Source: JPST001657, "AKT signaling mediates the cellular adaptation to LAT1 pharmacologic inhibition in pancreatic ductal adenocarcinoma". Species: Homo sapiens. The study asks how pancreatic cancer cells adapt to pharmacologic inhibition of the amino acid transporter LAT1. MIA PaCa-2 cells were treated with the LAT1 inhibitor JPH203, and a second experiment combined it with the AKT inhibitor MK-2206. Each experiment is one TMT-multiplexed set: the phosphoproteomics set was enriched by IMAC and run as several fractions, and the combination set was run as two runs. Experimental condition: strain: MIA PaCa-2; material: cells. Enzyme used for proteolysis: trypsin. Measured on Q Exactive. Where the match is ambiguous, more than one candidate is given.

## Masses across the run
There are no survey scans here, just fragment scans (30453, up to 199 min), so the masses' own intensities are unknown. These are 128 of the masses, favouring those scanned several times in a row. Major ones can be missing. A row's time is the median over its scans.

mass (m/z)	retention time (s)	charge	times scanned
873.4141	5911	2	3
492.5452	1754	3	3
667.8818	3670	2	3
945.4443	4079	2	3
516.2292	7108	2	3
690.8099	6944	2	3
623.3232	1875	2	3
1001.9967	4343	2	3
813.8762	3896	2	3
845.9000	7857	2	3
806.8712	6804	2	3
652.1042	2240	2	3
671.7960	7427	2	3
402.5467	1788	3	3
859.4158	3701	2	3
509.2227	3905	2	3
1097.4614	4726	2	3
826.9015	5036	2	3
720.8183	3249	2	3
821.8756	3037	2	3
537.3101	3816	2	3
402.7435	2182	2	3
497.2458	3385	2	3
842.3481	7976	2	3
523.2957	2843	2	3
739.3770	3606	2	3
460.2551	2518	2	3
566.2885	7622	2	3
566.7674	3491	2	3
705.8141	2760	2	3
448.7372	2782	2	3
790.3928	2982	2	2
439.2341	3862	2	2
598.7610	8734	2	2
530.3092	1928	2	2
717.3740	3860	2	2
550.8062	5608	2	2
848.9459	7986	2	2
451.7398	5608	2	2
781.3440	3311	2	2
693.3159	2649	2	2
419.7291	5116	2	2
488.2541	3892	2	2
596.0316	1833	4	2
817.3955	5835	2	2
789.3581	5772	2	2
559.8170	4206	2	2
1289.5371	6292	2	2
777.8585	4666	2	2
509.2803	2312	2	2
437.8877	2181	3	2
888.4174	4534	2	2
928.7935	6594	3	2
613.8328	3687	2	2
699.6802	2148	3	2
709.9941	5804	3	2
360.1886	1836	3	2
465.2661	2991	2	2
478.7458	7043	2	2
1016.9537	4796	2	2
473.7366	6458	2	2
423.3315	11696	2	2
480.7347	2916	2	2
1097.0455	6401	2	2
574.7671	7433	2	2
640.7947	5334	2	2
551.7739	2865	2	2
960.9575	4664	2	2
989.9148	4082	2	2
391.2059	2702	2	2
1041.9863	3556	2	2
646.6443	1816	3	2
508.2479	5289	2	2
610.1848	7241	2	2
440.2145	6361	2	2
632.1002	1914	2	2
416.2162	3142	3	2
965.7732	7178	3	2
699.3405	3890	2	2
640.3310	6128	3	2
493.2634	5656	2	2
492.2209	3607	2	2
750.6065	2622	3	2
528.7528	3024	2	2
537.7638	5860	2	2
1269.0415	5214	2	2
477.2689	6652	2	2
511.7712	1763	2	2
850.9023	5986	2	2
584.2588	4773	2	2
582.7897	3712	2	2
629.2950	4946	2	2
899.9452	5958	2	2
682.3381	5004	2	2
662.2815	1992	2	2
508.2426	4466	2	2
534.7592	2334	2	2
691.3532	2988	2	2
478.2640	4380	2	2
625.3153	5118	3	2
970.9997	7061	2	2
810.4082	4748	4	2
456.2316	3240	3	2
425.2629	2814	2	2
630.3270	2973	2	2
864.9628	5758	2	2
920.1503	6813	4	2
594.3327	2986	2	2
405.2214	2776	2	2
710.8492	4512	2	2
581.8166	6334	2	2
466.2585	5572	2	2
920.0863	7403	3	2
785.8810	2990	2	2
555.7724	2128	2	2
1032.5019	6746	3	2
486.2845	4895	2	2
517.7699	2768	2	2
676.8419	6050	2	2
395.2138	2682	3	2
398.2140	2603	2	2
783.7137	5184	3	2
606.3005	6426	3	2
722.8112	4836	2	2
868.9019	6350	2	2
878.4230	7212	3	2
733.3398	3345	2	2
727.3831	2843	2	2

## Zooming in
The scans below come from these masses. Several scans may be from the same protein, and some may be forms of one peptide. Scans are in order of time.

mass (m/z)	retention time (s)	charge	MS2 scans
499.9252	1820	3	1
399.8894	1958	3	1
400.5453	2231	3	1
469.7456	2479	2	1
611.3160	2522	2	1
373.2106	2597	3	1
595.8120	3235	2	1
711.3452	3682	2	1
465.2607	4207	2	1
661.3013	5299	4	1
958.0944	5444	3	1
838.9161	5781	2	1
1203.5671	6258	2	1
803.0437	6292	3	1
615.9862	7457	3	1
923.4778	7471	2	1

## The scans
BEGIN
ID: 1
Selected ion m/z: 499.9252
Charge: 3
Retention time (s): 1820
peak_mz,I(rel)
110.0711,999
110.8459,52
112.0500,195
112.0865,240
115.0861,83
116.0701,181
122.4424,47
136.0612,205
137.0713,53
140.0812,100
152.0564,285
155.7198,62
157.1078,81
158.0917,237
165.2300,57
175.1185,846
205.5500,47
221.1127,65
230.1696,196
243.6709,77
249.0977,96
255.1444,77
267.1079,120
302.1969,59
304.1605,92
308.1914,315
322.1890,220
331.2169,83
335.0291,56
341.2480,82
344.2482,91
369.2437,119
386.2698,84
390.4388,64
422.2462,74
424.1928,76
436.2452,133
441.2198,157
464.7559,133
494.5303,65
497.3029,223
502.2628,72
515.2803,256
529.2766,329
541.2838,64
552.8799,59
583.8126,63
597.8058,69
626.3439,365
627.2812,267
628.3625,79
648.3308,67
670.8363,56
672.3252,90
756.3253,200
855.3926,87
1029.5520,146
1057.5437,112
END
Putative peptide: (tmt)-RQEVEGEHER
ID confidence: 99%
Next best: none
From: Centrosomal protein of 164 kDa (CEP164, Q9UPV0)
Peak assignments: 175.1185 is y1+, 304.1605 is y2+, 441.2198 is y3+, 221.1127 is y3++, 627.2812 is y5+, 756.3253 is y6+, 855.3926 is y7+, 386.2698 is b1+, 322.1890 is b3++, 436.2452 is b5++, 464.7559 is b6++, 1057.5437 is b7+, 529.2766 is b7++, 597.8058 is b8++, 157.1078 is y1-H2O+, 158.0917 is y1-NH3+, 424.1928 is y3-NH3+, 497.3029 is b2-NH3+, 626.3439 is b3-NH3+, 1029.5520 is a7+, 249.0977 is int EH-H2O, 267.1079 is int EH, 110.0711 is Imm-H, 112.0865 is Imm-R-NH3, 230.1696 is cleaved tag

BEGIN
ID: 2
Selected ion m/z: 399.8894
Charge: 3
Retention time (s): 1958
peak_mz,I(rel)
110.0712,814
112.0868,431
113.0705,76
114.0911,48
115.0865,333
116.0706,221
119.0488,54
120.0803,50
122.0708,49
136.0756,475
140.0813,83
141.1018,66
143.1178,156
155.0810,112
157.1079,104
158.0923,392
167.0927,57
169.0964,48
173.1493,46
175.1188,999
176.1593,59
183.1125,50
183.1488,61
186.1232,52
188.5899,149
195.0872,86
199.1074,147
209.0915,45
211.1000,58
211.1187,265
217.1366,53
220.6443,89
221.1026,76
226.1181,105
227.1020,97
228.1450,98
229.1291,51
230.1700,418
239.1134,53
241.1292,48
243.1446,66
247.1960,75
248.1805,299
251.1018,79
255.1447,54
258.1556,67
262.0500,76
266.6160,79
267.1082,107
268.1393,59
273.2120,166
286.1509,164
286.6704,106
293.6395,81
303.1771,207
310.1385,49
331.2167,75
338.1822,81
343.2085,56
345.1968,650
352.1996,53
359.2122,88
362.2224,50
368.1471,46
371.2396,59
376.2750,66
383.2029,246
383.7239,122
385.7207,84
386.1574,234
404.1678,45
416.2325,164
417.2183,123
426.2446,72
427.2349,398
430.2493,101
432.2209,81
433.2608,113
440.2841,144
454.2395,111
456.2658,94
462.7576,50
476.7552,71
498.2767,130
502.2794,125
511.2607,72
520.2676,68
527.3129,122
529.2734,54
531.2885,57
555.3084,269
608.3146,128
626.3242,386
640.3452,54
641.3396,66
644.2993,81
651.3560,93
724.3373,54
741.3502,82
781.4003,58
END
Putative peptide: (tmt)-DSPPGSPRR
ID confidence: 80%
Next best: none
From: Probable G-protein coupled receptor 153 (GPR153, Q6NV75), if the peptide is right
Peak assignments: 175.1188 is y1+, 331.2167 is y2+, 258.1556 is y4++, 286.6704 is y5++, 383.7239 is y7++, 427.2349 is y8++, 345.1968 is b1+, 432.2209 is b2+, 529.2734 is b3+, 626.3242 is b4+, 157.1079 is y1-H2O+, 158.0923 is y1-NH3+, 498.2767 is y4-NH3+, 555.3084 is y5-NH3+, 651.3560 is y6-H2O+, 608.3146 is b4-H2O+, 112.0868 is Imm-R-NH3, 230.1700 is cleaved tag

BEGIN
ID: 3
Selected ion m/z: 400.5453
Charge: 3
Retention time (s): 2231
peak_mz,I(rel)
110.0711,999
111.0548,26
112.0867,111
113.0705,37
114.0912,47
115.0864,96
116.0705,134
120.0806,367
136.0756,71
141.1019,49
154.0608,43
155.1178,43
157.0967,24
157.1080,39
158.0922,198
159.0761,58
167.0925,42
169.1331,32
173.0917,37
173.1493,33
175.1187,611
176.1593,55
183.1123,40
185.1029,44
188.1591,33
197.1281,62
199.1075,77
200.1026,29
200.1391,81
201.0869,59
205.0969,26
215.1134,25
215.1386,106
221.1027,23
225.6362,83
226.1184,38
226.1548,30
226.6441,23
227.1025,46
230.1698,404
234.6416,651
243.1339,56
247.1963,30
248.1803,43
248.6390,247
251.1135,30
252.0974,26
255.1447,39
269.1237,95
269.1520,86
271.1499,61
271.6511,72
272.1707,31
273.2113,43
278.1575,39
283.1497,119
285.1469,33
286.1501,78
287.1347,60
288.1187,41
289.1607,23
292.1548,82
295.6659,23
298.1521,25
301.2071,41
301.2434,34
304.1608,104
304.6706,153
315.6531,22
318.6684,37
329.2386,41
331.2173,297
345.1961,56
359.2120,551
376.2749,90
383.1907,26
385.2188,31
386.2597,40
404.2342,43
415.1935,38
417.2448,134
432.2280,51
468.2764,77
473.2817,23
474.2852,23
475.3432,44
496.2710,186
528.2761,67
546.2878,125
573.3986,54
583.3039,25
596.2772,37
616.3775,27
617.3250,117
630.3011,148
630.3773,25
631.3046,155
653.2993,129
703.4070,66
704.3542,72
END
Putative peptide: (tmt)-EHSAELER
ID confidence: 99%
Next best: none
From: Centrosomal protein of 164 kDa (CEP164, Q9UPV0)
Peak assignments: 175.1187 is y1+, 304.1608 is y2+, 417.2448 is y3+, 546.2878 is y4+, 617.3250 is y5+, 704.3542 is y6+, 359.2120 is b1+, 496.2710 is b2+, 248.6390 is b2++, 583.3039 is b3+, 292.1548 is b3++, 157.1080 is y1-H2O+, 158.0922 is y1-NH3+, 286.1501 is y2-H2O+, 287.1347 is y2-NH3+, 528.2761 is y4-H2O+, 283.1497 is b3-H2O++, 318.6684 is b4-H2O++, 383.1907 is b5-H2O++, 331.2173 is a1+, 468.2764 is a2+, 159.0761 is int SA, 173.0917 is int AE-CO, 201.0869 is int AE, 215.1386 is int EL-CO, 243.1339 is int EL, 288.1187 is int SAE, 110.0711 is Imm-H, 112.0867 is Imm-R-NH3, 230.1698 is cleaved tag

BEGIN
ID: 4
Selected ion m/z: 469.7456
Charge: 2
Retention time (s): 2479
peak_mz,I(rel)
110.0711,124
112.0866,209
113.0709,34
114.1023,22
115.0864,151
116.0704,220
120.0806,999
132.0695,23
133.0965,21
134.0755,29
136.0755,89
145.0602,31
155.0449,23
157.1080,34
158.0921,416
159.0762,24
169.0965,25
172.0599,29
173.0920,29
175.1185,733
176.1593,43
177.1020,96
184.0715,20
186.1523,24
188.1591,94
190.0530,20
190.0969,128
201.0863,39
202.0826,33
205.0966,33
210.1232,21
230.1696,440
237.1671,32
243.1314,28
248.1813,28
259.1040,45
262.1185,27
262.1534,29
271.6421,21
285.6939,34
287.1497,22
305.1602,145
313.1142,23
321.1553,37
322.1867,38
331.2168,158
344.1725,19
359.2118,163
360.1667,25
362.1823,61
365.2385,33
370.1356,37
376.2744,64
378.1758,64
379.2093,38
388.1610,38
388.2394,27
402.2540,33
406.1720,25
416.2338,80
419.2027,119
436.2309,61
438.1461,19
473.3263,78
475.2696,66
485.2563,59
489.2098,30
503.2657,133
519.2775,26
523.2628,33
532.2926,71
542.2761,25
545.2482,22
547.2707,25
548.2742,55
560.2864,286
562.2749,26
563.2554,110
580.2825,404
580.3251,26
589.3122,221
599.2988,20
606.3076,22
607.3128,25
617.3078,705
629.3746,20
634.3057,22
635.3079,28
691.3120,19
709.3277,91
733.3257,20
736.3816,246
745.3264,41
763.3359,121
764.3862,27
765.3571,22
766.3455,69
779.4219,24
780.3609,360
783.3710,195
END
Putative peptide: (tmt)-EGSGGFR
ID confidence: 90%
Next best: none
From: Translin-associated protein X (TSNAX, Q99598)
Peak assignments: 175.1185 is y1+, 322.1867 is y2+, 379.2093 is y3+, 436.2309 is y4+, 523.2628 is y5+, 580.2825 is y6+, 359.2118 is b1+, 416.2338 is b2+, 503.2657 is b3+, 560.2864 is b4+, 617.3078 is b5+, 157.1080 is y1-H2O+, 158.0921 is y1-NH3+, 305.1602 is y2-NH3+, 362.1823 is y3-NH3+, 419.2027 is y4-NH3+, 562.2749 is y6-H2O+, 563.2554 is y6-NH3+, 485.2563 is b3-H2O+, 542.2761 is b4-H2O+, 599.2988 is b5-H2O+, 331.2168 is a1+, 388.2394 is a2+, 475.2696 is a3+, 532.2926 is a4+, 589.3122 is a5+, 145.0602 is int GS, 177.1020 is int GF-CO, 184.0715 is int GSG-H2O, 202.0826 is int GSG, 205.0966 is int GF, 259.1040 is int GSGG, 262.1185 is int GGF, 112.0866 is Imm-R-NH3, 120.0806 is Imm-F, 230.1696 is cleaved tag

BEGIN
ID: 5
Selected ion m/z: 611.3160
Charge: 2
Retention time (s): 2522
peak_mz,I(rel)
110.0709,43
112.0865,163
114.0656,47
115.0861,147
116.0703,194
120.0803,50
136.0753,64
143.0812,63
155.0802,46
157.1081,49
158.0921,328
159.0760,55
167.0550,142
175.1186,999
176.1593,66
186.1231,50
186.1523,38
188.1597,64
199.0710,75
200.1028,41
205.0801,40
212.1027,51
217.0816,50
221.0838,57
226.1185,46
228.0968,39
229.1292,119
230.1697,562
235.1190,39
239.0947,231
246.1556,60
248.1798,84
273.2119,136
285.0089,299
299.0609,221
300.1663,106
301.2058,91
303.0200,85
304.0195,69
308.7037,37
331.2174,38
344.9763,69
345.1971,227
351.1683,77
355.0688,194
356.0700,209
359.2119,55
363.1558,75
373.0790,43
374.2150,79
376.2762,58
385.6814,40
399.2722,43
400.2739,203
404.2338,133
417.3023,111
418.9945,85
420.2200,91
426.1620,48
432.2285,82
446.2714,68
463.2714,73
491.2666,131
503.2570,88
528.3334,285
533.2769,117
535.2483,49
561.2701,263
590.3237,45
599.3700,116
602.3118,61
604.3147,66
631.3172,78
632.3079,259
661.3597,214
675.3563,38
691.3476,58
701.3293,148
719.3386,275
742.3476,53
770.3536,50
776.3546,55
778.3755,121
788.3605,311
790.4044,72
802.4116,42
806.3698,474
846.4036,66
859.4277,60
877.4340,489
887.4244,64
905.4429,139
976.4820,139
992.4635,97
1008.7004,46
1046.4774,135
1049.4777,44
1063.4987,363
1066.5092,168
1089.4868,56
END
Putative peptide: (tmt)-DSEASSVAAR
ID confidence: 99%
Next best: none
From: Protein capicua homolog (CIC, Q96RK0)
Peak assignments: 175.1186 is y1+, 246.1556 is y2+, 590.3237 is y6+, 661.3597 is y7+, 790.4044 is y8+, 877.4340 is y9+, 345.1971 is b1+, 432.2285 is b2+, 561.2701 is b3+, 632.3079 is b4+, 719.3386 is b5+, 806.3698 is b6+, 905.4429 is b7+, 976.4820 is b8+, 157.1081 is y1-H2O+, 158.0921 is y1-NH3+, 229.1292 is y2-NH3+, 300.1663 is y3-NH3+, 859.4277 is y9-H2O+, 701.3293 is b5-H2O+, 788.3605 is b6-H2O+, 887.4244 is b7-H2O+, 404.2338 is a2+, 533.2769 is a3+, 604.3147 is a4+, 691.3476 is a5+, 778.3755 is a6+, 602.3118 is p-H2O++, 115.0861 is int AA-CO, 143.0812 is int AA, 159.0760 is int AS, 199.0710 is int SE-H2O, 217.0816 is int SE, 112.0865 is Imm-R-NH3, 230.1697 is cleaved tag

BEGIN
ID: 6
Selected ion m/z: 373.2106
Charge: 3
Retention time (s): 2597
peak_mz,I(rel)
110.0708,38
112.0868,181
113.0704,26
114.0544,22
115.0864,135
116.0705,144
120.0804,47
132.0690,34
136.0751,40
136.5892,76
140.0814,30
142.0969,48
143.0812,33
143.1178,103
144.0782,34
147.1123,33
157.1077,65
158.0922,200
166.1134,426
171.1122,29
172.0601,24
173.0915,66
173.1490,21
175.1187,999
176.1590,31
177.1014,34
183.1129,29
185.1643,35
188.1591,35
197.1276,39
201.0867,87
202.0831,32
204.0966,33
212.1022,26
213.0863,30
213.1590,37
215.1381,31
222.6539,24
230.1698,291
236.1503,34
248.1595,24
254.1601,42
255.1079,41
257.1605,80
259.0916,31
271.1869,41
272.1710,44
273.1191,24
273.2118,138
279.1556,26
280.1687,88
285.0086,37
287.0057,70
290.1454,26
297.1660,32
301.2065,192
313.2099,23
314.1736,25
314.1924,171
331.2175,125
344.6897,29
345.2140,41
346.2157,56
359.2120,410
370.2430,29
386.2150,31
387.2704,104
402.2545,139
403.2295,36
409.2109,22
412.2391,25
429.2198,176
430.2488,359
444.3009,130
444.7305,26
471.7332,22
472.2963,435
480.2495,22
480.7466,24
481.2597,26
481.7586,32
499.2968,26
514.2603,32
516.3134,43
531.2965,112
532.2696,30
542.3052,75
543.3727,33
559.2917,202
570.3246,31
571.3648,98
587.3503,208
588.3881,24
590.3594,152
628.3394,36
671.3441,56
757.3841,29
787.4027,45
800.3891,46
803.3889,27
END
Putative peptide: (tmt)-AEELDRR
ID confidence: 65%
Next best: none
From: Secretory carrier-associated membrane protein 3 (SCAMP3, O14828), if the peptide is right
Peak assignments: 175.1187 is y1+, 331.2175 is y2+, 166.1134 is y2++, 280.1687 is y4++, 344.6897 is y5++, 409.2109 is y6++, 301.2065 is b1+, 430.2488 is b2+, 559.2917 is b3+, 787.4027 is b5+, 157.1077 is y1-H2O+, 158.0922 is y1-NH3+, 313.2099 is y2-H2O+, 314.1924 is y2-NH3+, 429.2198 is y3-NH3+, 542.3052 is y4-NH3+, 671.3441 is y5-NH3+, 800.3891 is y6-NH3+, 412.2391 is b2-H2O+, 273.2118 is a1+, 402.2545 is a2+, 531.2965 is a3+, 259.0916 is int EE, 514.2603 is int ELDR, 112.0868 is Imm-R-NH3, 230.1698 is cleaved tag

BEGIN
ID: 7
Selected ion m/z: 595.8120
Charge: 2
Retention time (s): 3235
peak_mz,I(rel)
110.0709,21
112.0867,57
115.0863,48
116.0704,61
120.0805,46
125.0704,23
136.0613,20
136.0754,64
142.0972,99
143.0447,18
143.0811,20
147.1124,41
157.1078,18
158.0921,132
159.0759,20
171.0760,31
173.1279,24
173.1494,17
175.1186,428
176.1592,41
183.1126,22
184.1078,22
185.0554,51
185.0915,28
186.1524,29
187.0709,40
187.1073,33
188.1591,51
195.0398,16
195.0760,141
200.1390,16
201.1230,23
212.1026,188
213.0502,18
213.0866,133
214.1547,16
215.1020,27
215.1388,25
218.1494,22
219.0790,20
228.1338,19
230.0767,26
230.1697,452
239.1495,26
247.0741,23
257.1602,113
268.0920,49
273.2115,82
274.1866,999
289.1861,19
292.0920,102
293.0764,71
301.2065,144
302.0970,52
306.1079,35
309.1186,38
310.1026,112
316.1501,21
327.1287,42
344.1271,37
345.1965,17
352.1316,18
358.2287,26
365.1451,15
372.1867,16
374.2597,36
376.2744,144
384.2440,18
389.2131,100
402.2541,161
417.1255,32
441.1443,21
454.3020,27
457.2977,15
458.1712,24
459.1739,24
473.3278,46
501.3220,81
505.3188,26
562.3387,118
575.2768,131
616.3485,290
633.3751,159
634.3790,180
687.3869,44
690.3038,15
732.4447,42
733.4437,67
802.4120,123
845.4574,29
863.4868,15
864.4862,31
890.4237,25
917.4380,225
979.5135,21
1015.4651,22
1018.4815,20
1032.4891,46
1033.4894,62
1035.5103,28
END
Putative peptide: (tmt)-ATVDADDVR
ID confidence: 99%
Next best: none
From: Transcription initiation factor TFIID subunit 9 (TAF9, Q16594)
Peak assignments: 175.1186 is y1+, 274.1866 is y2+, 389.2131 is y3+, 575.2768 is y5+, 690.3038 is y6+, 890.4237 is y8+, 301.2065 is b1+, 402.2541 is b2+, 501.3220 is b3+, 616.3485 is b4+, 687.3869 is b5+, 802.4120 is b6+, 917.4380 is b7+, 157.1078 is y1-H2O+, 158.0921 is y1-NH3+, 257.1602 is y2-NH3+, 372.1867 is y3-NH3+, 384.2440 is b2-H2O+, 273.2115 is a1+, 374.2597 is a2+, 473.3278 is a3+, 159.0759 is int DA-CO, 173.1279 is int TV-CO, 183.1126 is int TV-H2O, 187.0709 is int DA, 187.1073 is int VD-CO, 201.1230 is int TV, 215.1020 is int VD, 302.0970 is int DAD, 316.1501 is int TVD, 417.1255 is int DADD, 112.0867 is Imm-R-NH3, 230.1697 is cleaved tag

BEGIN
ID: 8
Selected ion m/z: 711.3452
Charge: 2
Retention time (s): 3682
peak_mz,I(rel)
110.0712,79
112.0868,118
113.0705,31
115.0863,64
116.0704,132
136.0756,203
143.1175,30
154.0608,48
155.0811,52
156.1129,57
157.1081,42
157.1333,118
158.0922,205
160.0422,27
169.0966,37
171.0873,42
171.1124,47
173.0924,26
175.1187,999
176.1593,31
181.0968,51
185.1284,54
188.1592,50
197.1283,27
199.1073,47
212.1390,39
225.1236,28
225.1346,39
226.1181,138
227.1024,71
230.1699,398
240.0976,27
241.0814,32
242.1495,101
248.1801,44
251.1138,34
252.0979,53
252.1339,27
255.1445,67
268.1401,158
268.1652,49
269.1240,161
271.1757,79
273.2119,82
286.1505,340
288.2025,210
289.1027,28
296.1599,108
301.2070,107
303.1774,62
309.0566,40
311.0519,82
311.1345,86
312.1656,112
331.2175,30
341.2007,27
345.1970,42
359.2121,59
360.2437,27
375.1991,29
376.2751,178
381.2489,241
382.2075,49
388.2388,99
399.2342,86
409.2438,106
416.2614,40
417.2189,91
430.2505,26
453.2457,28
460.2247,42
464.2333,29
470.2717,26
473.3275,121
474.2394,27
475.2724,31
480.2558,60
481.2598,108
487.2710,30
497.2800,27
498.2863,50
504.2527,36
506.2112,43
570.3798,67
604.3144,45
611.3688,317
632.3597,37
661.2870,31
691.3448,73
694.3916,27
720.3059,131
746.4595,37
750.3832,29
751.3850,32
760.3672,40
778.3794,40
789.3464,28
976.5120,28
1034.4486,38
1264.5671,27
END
Putative peptide: (tmt)-ASPFEEDQNR
ID confidence: 40%
Next best: (tmt)-ASPFEEDNQR (5%)
Two adjacent residues could be the other way round.
From: Pumilio homolog 2 (PUM2, Q8TB72), if the peptide is right
Peak assignments, assuming the first: 175.1187 is y1+, 417.2189 is y3+, 661.2870 is y5+, 1034.4486 is y8+, 301.2070 is b1+, 388.2388 is b2+, 632.3597 is b4+, 157.1081 is y1-H2O+, 158.0922 is y1-NH3+, 273.2119 is a1+, 360.2437 is a2+, 112.0868 is Imm-R-NH3, 230.1699 is cleaved tag
Further peaks fit a co-eluting peptide: (tmt)-ASSESSYPTAESQAEAER (3+, m/z 710.33): 375.1991 is y3+, 475.2724 is b3+, 604.3144 is b4+, 691.3448 is b5+, 778.3794 is b6+

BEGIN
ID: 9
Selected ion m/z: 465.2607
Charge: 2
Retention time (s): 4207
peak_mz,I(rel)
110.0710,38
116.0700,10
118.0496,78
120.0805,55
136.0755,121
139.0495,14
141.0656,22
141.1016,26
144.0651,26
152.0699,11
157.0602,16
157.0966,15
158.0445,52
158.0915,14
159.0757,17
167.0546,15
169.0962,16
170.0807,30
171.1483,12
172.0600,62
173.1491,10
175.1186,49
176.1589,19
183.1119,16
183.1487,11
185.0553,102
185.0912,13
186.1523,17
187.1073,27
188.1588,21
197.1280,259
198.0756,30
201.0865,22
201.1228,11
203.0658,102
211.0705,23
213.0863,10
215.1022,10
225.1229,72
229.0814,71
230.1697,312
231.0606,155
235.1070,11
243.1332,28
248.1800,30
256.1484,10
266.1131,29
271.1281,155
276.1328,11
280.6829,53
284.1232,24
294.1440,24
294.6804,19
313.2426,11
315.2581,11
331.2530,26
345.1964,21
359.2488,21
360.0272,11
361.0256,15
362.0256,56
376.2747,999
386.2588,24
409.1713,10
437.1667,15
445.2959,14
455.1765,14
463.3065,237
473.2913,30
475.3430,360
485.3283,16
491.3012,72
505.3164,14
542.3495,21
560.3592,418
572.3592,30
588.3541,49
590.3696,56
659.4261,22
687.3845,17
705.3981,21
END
Putative peptide: unidentified

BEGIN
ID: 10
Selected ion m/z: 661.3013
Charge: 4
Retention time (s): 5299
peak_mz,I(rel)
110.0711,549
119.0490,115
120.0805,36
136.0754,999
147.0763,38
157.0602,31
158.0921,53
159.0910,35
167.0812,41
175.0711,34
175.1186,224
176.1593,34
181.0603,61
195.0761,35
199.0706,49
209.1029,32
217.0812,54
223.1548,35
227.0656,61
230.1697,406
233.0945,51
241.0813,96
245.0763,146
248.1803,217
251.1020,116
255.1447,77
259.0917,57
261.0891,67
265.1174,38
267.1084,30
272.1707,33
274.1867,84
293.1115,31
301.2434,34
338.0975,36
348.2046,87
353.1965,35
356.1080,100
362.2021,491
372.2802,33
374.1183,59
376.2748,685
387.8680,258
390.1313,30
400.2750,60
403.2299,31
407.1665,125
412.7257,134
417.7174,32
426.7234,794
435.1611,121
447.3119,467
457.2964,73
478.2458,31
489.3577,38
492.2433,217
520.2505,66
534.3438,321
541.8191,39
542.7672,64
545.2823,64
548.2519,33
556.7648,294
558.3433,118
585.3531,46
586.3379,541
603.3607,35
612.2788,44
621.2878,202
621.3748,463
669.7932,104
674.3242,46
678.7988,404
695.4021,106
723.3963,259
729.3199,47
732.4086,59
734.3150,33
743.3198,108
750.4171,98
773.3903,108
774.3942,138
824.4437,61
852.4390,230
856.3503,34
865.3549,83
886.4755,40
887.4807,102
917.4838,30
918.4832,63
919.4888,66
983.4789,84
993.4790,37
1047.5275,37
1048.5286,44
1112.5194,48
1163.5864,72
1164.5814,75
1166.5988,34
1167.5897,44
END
Putative peptide: (tmt)-GLGEHEMEEDEEDYESSAK(tmt)
ID confidence: 99%
Next best: none
From: Leucyl-cystinyl aminopeptidase (LNPEP, Q9UIQ6)
Peak assignments: 376.2748 is y1+, 447.3119 is y2+, 534.3438 is y3+, 621.3748 is y4+, 750.4171 is y5+, 400.2750 is b2+, 457.2964 is b3+, 586.3379 is b4+, 723.3963 is b5+, 362.2021 is b5++, 852.4390 is b6+, 426.7234 is b6++, 983.4789 is b7+, 492.2433 is b7++, 1112.5194 is b8+, 556.7648 is b8++, 621.2878 is b9++, 678.7988 is b10++, 743.3198 is b11++, 865.3549 is b13++, 603.3607 is y4-H2O+, 732.4086 is y5-H2O+, 353.1965 is b5-H2O++, 417.7174 is b6-H2O++, 612.2788 is b9-H2O++, 669.7932 is b10-H2O++, 734.3150 is b11-H2O++, 856.3503 is b13-H2O++, 372.2802 is a2+, 558.3433 is a4+, 695.4021 is a5+, 824.4437 is a6+, 147.0763 is int SS-CO, 157.0602 is int SS-H2O, 175.0711 is int SS, 199.0706 is int ES-H2O, 217.0812 is int ES, 227.0656 is int ED-H2O, 233.0945 is int EM-CO, 241.0813 is int EE-H2O, 245.0763 is int ED, 259.0917 is int EE, 261.0891 is int EM, 265.1174 is int YE-CO, 267.1084 is int EH, 293.1115 is int YE, 356.1080 is int EED-H2O, 374.1183 is int EED, 390.1313 is int EME, 110.0711 is Imm-H, 136.0754 is Imm-Y, 230.1697 is cleaved tag

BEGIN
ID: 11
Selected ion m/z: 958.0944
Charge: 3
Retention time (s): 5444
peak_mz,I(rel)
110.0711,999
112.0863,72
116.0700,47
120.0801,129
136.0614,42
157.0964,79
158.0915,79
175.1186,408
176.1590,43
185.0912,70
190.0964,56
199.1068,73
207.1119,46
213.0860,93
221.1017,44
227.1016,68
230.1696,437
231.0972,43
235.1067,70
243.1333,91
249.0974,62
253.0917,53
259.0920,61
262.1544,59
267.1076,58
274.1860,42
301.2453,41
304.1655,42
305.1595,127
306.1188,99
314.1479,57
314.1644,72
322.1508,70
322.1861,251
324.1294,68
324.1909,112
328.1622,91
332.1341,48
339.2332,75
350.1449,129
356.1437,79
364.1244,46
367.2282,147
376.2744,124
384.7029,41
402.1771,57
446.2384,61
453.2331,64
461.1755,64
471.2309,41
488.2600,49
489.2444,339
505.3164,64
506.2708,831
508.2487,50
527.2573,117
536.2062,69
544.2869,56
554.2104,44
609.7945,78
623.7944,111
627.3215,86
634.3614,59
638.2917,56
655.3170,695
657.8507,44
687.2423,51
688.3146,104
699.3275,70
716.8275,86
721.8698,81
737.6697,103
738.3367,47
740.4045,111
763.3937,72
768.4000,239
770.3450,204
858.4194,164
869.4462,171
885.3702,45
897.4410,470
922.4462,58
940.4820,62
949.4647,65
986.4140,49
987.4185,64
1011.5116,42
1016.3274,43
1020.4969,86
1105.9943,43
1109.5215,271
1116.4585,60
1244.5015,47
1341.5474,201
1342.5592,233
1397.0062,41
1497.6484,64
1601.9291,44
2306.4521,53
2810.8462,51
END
Putative peptide: (tmt)-HC(cam)QLEPDHEGVPEETDDFGEFR
ID confidence: 99%
Next best: none
From: Transportin-3 (TNPO3, Q9Y5L0)
Peak assignments: 175.1186 is y1+, 322.1861 is y2+, 508.2487 is y4+, 770.3450 is y6+, 885.3702 is y7+, 986.4140 is y8+, 1244.5015 is y10+, 1341.5474 is y11+, 1497.6484 is y13+, 367.2282 is b1+, 527.2573 is b2+, 655.3170 is b3+, 328.1622 is b3++, 768.4000 is b4+, 384.7029 is b4++, 897.4410 is b5+, 1109.5215 is b7+, 623.7944 is b8++, 688.3146 is b9++, 716.8275 is b10++, 158.0915 is y1-NH3+, 305.1595 is y2-NH3+, 638.2917 is b3-NH3+, 339.2332 is a1+, 627.3215 is a3+, 740.4045 is a4+, 869.4462 is a5+, 157.0964 is int GV, 185.0912 is int PD-CO, 199.1068 is int EP-CO, 213.0860 is int PD, 227.1016 is int EP, 231.0972 is int ET, 243.1333 is int LE, 249.0974 is int HE-H2O, 253.0917 is int DH, 259.0920 is int EE, 267.1076 is int HE, 306.1188 is int HEG-H2O, 324.1294 is int HEG, 350.1449 is int PDH, 356.1437 is int PEE, 402.1771 is int C(cam)QL, 536.2062 is int PDHEG, 687.2423 is int PEETDD, 110.0711 is Imm-H, 112.0863 is Imm-R-NH3, 120.0801 is Imm-F, 230.1696 is cleaved tag, 1342.5592 is y11+ iso1

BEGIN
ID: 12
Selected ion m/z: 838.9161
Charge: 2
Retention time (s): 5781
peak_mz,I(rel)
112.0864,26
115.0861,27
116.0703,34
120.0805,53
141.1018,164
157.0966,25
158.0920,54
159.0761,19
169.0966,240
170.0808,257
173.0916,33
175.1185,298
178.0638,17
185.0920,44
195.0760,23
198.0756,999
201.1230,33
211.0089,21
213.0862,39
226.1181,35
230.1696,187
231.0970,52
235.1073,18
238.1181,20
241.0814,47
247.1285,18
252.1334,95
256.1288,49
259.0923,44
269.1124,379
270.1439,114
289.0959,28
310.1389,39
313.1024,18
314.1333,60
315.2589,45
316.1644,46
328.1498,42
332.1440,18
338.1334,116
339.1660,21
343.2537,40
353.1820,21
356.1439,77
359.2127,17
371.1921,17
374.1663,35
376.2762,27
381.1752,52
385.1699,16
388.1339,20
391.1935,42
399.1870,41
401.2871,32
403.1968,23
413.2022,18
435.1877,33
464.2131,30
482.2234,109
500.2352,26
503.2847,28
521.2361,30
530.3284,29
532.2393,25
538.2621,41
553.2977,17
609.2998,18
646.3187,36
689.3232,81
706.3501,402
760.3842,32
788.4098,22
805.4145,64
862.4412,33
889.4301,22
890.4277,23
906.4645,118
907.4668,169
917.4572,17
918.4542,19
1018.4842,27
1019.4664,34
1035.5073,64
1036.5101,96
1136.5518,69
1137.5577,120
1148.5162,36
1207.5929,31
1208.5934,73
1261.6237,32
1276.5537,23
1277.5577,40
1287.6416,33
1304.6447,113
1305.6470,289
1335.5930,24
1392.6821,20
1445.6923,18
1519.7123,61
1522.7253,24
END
Putative peptide: (tmt)-LC(cam)QEEEEEILR
ID confidence: 90%
Next best: none
From: Centrosomal protein of 164 kDa (CEP164, Q9UPV0)
Peak assignments: 175.1185 is y1+, 401.2871 is y3+, 530.3284 is y4+, 788.4098 is y6+, 917.4572 is y7+, 343.2537 is b1+, 503.2847 is b2+, 760.3842 is b4+, 889.4301 is b5+, 1276.5537 is b8+, 158.0920 is y1-NH3+, 315.2589 is a1+, 112.0864 is Imm-R-NH3, 230.1696 is cleaved tag, 890.4277 is b5+ iso1, 918.4542 is y7+ iso1

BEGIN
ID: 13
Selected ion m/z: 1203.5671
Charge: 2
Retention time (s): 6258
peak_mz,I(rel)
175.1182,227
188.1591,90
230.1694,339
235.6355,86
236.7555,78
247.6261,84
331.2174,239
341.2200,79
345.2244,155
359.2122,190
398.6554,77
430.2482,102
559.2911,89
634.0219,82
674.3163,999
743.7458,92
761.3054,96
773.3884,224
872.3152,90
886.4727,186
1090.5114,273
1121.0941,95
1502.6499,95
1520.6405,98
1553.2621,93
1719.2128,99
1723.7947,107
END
Putative peptide: (tmt)-EAEDVIWEDSASENQEGLR
ID confidence: 99%
Next best: none
From: Ribonuclease H2 subunit A (RNASEH2A, O75792)
Peak assignments: 175.1182 is y1+, 345.2244 is y3+, 1090.5114 is y10+, 1520.6405 is y13+, 359.2122 is b1+, 430.2482 is b2+, 559.2911 is b3+, 674.3163 is b4+, 773.3884 is b5+, 886.4727 is b6+, 1502.6499 is y13-H2O+, 331.2174 is a1+, 230.1694 is cleaved tag

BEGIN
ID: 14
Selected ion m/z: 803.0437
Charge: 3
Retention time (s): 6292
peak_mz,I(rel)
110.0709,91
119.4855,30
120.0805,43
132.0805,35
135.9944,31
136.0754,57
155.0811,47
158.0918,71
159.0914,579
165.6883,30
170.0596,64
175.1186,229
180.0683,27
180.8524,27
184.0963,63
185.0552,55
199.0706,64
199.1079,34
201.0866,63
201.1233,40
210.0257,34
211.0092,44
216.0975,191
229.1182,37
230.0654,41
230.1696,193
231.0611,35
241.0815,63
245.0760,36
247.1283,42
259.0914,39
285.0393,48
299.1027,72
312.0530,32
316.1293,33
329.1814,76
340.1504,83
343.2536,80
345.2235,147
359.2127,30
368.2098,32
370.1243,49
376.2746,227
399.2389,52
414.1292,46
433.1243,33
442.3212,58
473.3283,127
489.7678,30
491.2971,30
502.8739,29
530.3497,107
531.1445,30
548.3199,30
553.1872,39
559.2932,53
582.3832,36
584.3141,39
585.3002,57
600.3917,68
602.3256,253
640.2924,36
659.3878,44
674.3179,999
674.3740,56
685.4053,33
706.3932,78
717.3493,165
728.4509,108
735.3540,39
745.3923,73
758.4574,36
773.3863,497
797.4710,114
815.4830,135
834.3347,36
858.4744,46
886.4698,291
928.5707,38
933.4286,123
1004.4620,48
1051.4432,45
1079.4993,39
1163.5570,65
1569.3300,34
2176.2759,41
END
Relative to scan 13, the neutral mass is about 0.99 Da heavier. Recurring here: scan 13's b1+, b3+, b4+, b5+, b6+, y1+ and y3+.
Putative peptide: (tmt)-EAEDVIWEDSASEN(deam)QEGLR
ID confidence: 99%
Next best: none
From: Ribonuclease H2 subunit A (RNASEH2A, O75792)
Peak assignments: 175.1186 is y1+, 345.2235 is y3+, 602.3256 is y5+, 717.3493 is y6+, 933.4286 is y8+, 1004.4620 is y9+, 359.2127 is b1+, 559.2932 is b3+, 674.3179 is b4+, 773.3863 is b5+, 886.4698 is b6+, 158.0918 is y1-NH3+, 584.3141 is y5-H2O+, 585.3002 is y5-NH3+, 745.3923 is a5+, 858.4744 is a6+, 201.0866 is int AE, 245.0760 is int ED, 316.1293 is int WE, 399.2389 is int VIW, 159.0914 is Imm-W, 230.1696 is cleaved tag

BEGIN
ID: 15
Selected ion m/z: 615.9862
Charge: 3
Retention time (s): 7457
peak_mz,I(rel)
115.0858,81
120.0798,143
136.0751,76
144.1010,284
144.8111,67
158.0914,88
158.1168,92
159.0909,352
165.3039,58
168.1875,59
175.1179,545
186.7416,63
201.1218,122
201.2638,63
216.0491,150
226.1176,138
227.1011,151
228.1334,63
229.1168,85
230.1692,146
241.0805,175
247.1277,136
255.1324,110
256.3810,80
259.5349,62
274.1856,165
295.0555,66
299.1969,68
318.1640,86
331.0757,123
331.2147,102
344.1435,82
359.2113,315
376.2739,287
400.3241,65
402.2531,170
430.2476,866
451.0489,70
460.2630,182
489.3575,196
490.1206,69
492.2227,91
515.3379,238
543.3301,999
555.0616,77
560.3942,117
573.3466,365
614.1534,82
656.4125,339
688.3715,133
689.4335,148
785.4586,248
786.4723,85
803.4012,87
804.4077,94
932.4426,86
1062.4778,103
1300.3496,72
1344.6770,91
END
Putative peptide: (tmt)-EAILEEEDDLWVR
ID confidence: 99%
Next best: none
From: Syntaxin-binding protein 3 (STXBP3, O00186)
Peak assignments: 175.1179 is y1+, 274.1856 is y2+, 460.2630 is y3+, 573.3466 is y4+, 688.3715 is y5+, 803.4012 is y6+, 932.4426 is y7+, 359.2113 is b1+, 430.2476 is b2+, 543.3301 is b3+, 656.4125 is b4+, 785.4586 is b5+, 158.0914 is y1-NH3+, 331.2147 is a1+, 402.2531 is a2+, 515.3379 is a3+, 201.1218 is int DL-CO, 229.1168 is int DL, 344.1435 is int DDL, 159.0909 is Imm-W, 230.1692 is cleaved tag

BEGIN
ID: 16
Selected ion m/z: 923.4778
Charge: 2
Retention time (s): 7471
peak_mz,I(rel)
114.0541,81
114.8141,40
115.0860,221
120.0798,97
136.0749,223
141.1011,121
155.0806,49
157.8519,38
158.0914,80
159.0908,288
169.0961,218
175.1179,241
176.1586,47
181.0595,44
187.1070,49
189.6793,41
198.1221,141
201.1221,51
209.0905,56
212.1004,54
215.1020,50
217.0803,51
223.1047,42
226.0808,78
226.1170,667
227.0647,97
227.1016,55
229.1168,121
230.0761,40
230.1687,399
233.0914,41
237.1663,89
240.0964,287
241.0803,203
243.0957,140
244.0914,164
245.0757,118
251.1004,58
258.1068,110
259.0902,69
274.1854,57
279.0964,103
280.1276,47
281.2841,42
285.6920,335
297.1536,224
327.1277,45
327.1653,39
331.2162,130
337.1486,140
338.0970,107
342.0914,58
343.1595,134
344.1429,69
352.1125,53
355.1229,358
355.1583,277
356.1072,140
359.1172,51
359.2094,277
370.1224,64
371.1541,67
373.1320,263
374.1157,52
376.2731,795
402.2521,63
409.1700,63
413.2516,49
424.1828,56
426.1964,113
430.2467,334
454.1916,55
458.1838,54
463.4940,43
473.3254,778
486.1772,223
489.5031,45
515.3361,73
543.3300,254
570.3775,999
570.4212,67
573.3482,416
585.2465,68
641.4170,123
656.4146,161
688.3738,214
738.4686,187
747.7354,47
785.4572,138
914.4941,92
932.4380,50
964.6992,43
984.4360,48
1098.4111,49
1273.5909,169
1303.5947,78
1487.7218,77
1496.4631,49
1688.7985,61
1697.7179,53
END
Same neutral mass as scan 15, at another charge and at about the same time. The peaks in common include that scan's b3+, b4+, b5+, y1+, y2+, y4+, y5+ and y7+.
Putative peptide: (tmt)-EAILEEEDDLWVR
ID confidence: 99%
Next best: none
From: Syntaxin-binding protein 3 (STXBP3, O00186)
Peak assignments: 175.1179 is y1+, 274.1854 is y2+, 573.3482 is y4+, 688.3738 is y5+, 932.4380 is y7+, 1303.5947 is y10+, 1487.7218 is y12+, 359.2094 is b1+, 430.2467 is b2+, 543.3300 is b3+, 656.4146 is b4+, 785.4572 is b5+, 914.4941 is b6+, 1273.5909 is b9+, 158.0914 is y1-NH3+, 331.2162 is a1+, 402.2521 is a2+, 515.3361 is a3+, 344.1429 is int DDL, 356.1072 is int EED-H2O, 374.1157 is int EED, 159.0908 is Imm-W, 230.1687 is cleaved tag

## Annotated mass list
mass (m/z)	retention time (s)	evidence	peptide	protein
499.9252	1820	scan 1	(tmt)-RQEVEGEHER	CEP164
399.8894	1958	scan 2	(tmt)-DSPPGSPRR (uncertain)	GPR153, if the peptide is right
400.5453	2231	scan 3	(tmt)-EHSAELER	CEP164
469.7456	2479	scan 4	(tmt)-EGSGGFR	TSNAX
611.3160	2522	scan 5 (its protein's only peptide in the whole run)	(tmt)-DSEASSVAAR	CIC (rests on one peptide)
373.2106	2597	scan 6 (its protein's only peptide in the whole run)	(tmt)-AEELDRR (uncertain)	SCAMP3, if the peptide is right (rests on one peptide)
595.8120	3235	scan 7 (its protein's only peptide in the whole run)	(tmt)-ATVDADDVR	TAF9 (rests on one peptide)
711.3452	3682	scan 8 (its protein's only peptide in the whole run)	(tmt)-ASPFEEDQNR (only a guess)	PUM2, if the peptide is right (rests on one peptide)
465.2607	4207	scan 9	no label	-
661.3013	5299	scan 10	(tmt)-GLGEHEMEEDEEDYESSAK(tmt)	LNPEP
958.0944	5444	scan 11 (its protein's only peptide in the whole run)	(tmt)-HC(cam)QLEPDHEGVPEETDDFGEFR	TNPO3 (rests on one peptide)
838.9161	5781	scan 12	(tmt)-LC(cam)QEEEEEILR	CEP164
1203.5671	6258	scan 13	(tmt)-EAEDVIWEDSASENQEGLR	RNASEH2A
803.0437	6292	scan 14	(tmt)-EAEDVIWEDSASEN(deam)QEGLR	RNASEH2A
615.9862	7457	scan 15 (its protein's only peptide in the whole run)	(tmt)-EAILEEEDDLWVR	STXBP3 (rests on one peptide)
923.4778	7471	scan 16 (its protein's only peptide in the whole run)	(tmt)-EAILEEEDDLWVR	STXBP3 (rests on one peptide)

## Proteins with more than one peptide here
- Scans 1, 3 and 12: 3 peptides of Centrosomal protein of 164 kDa (CEP164, Q9UPV0). These scans cover residues 625-635, 769-776 and 840-849 of its 1460 residues.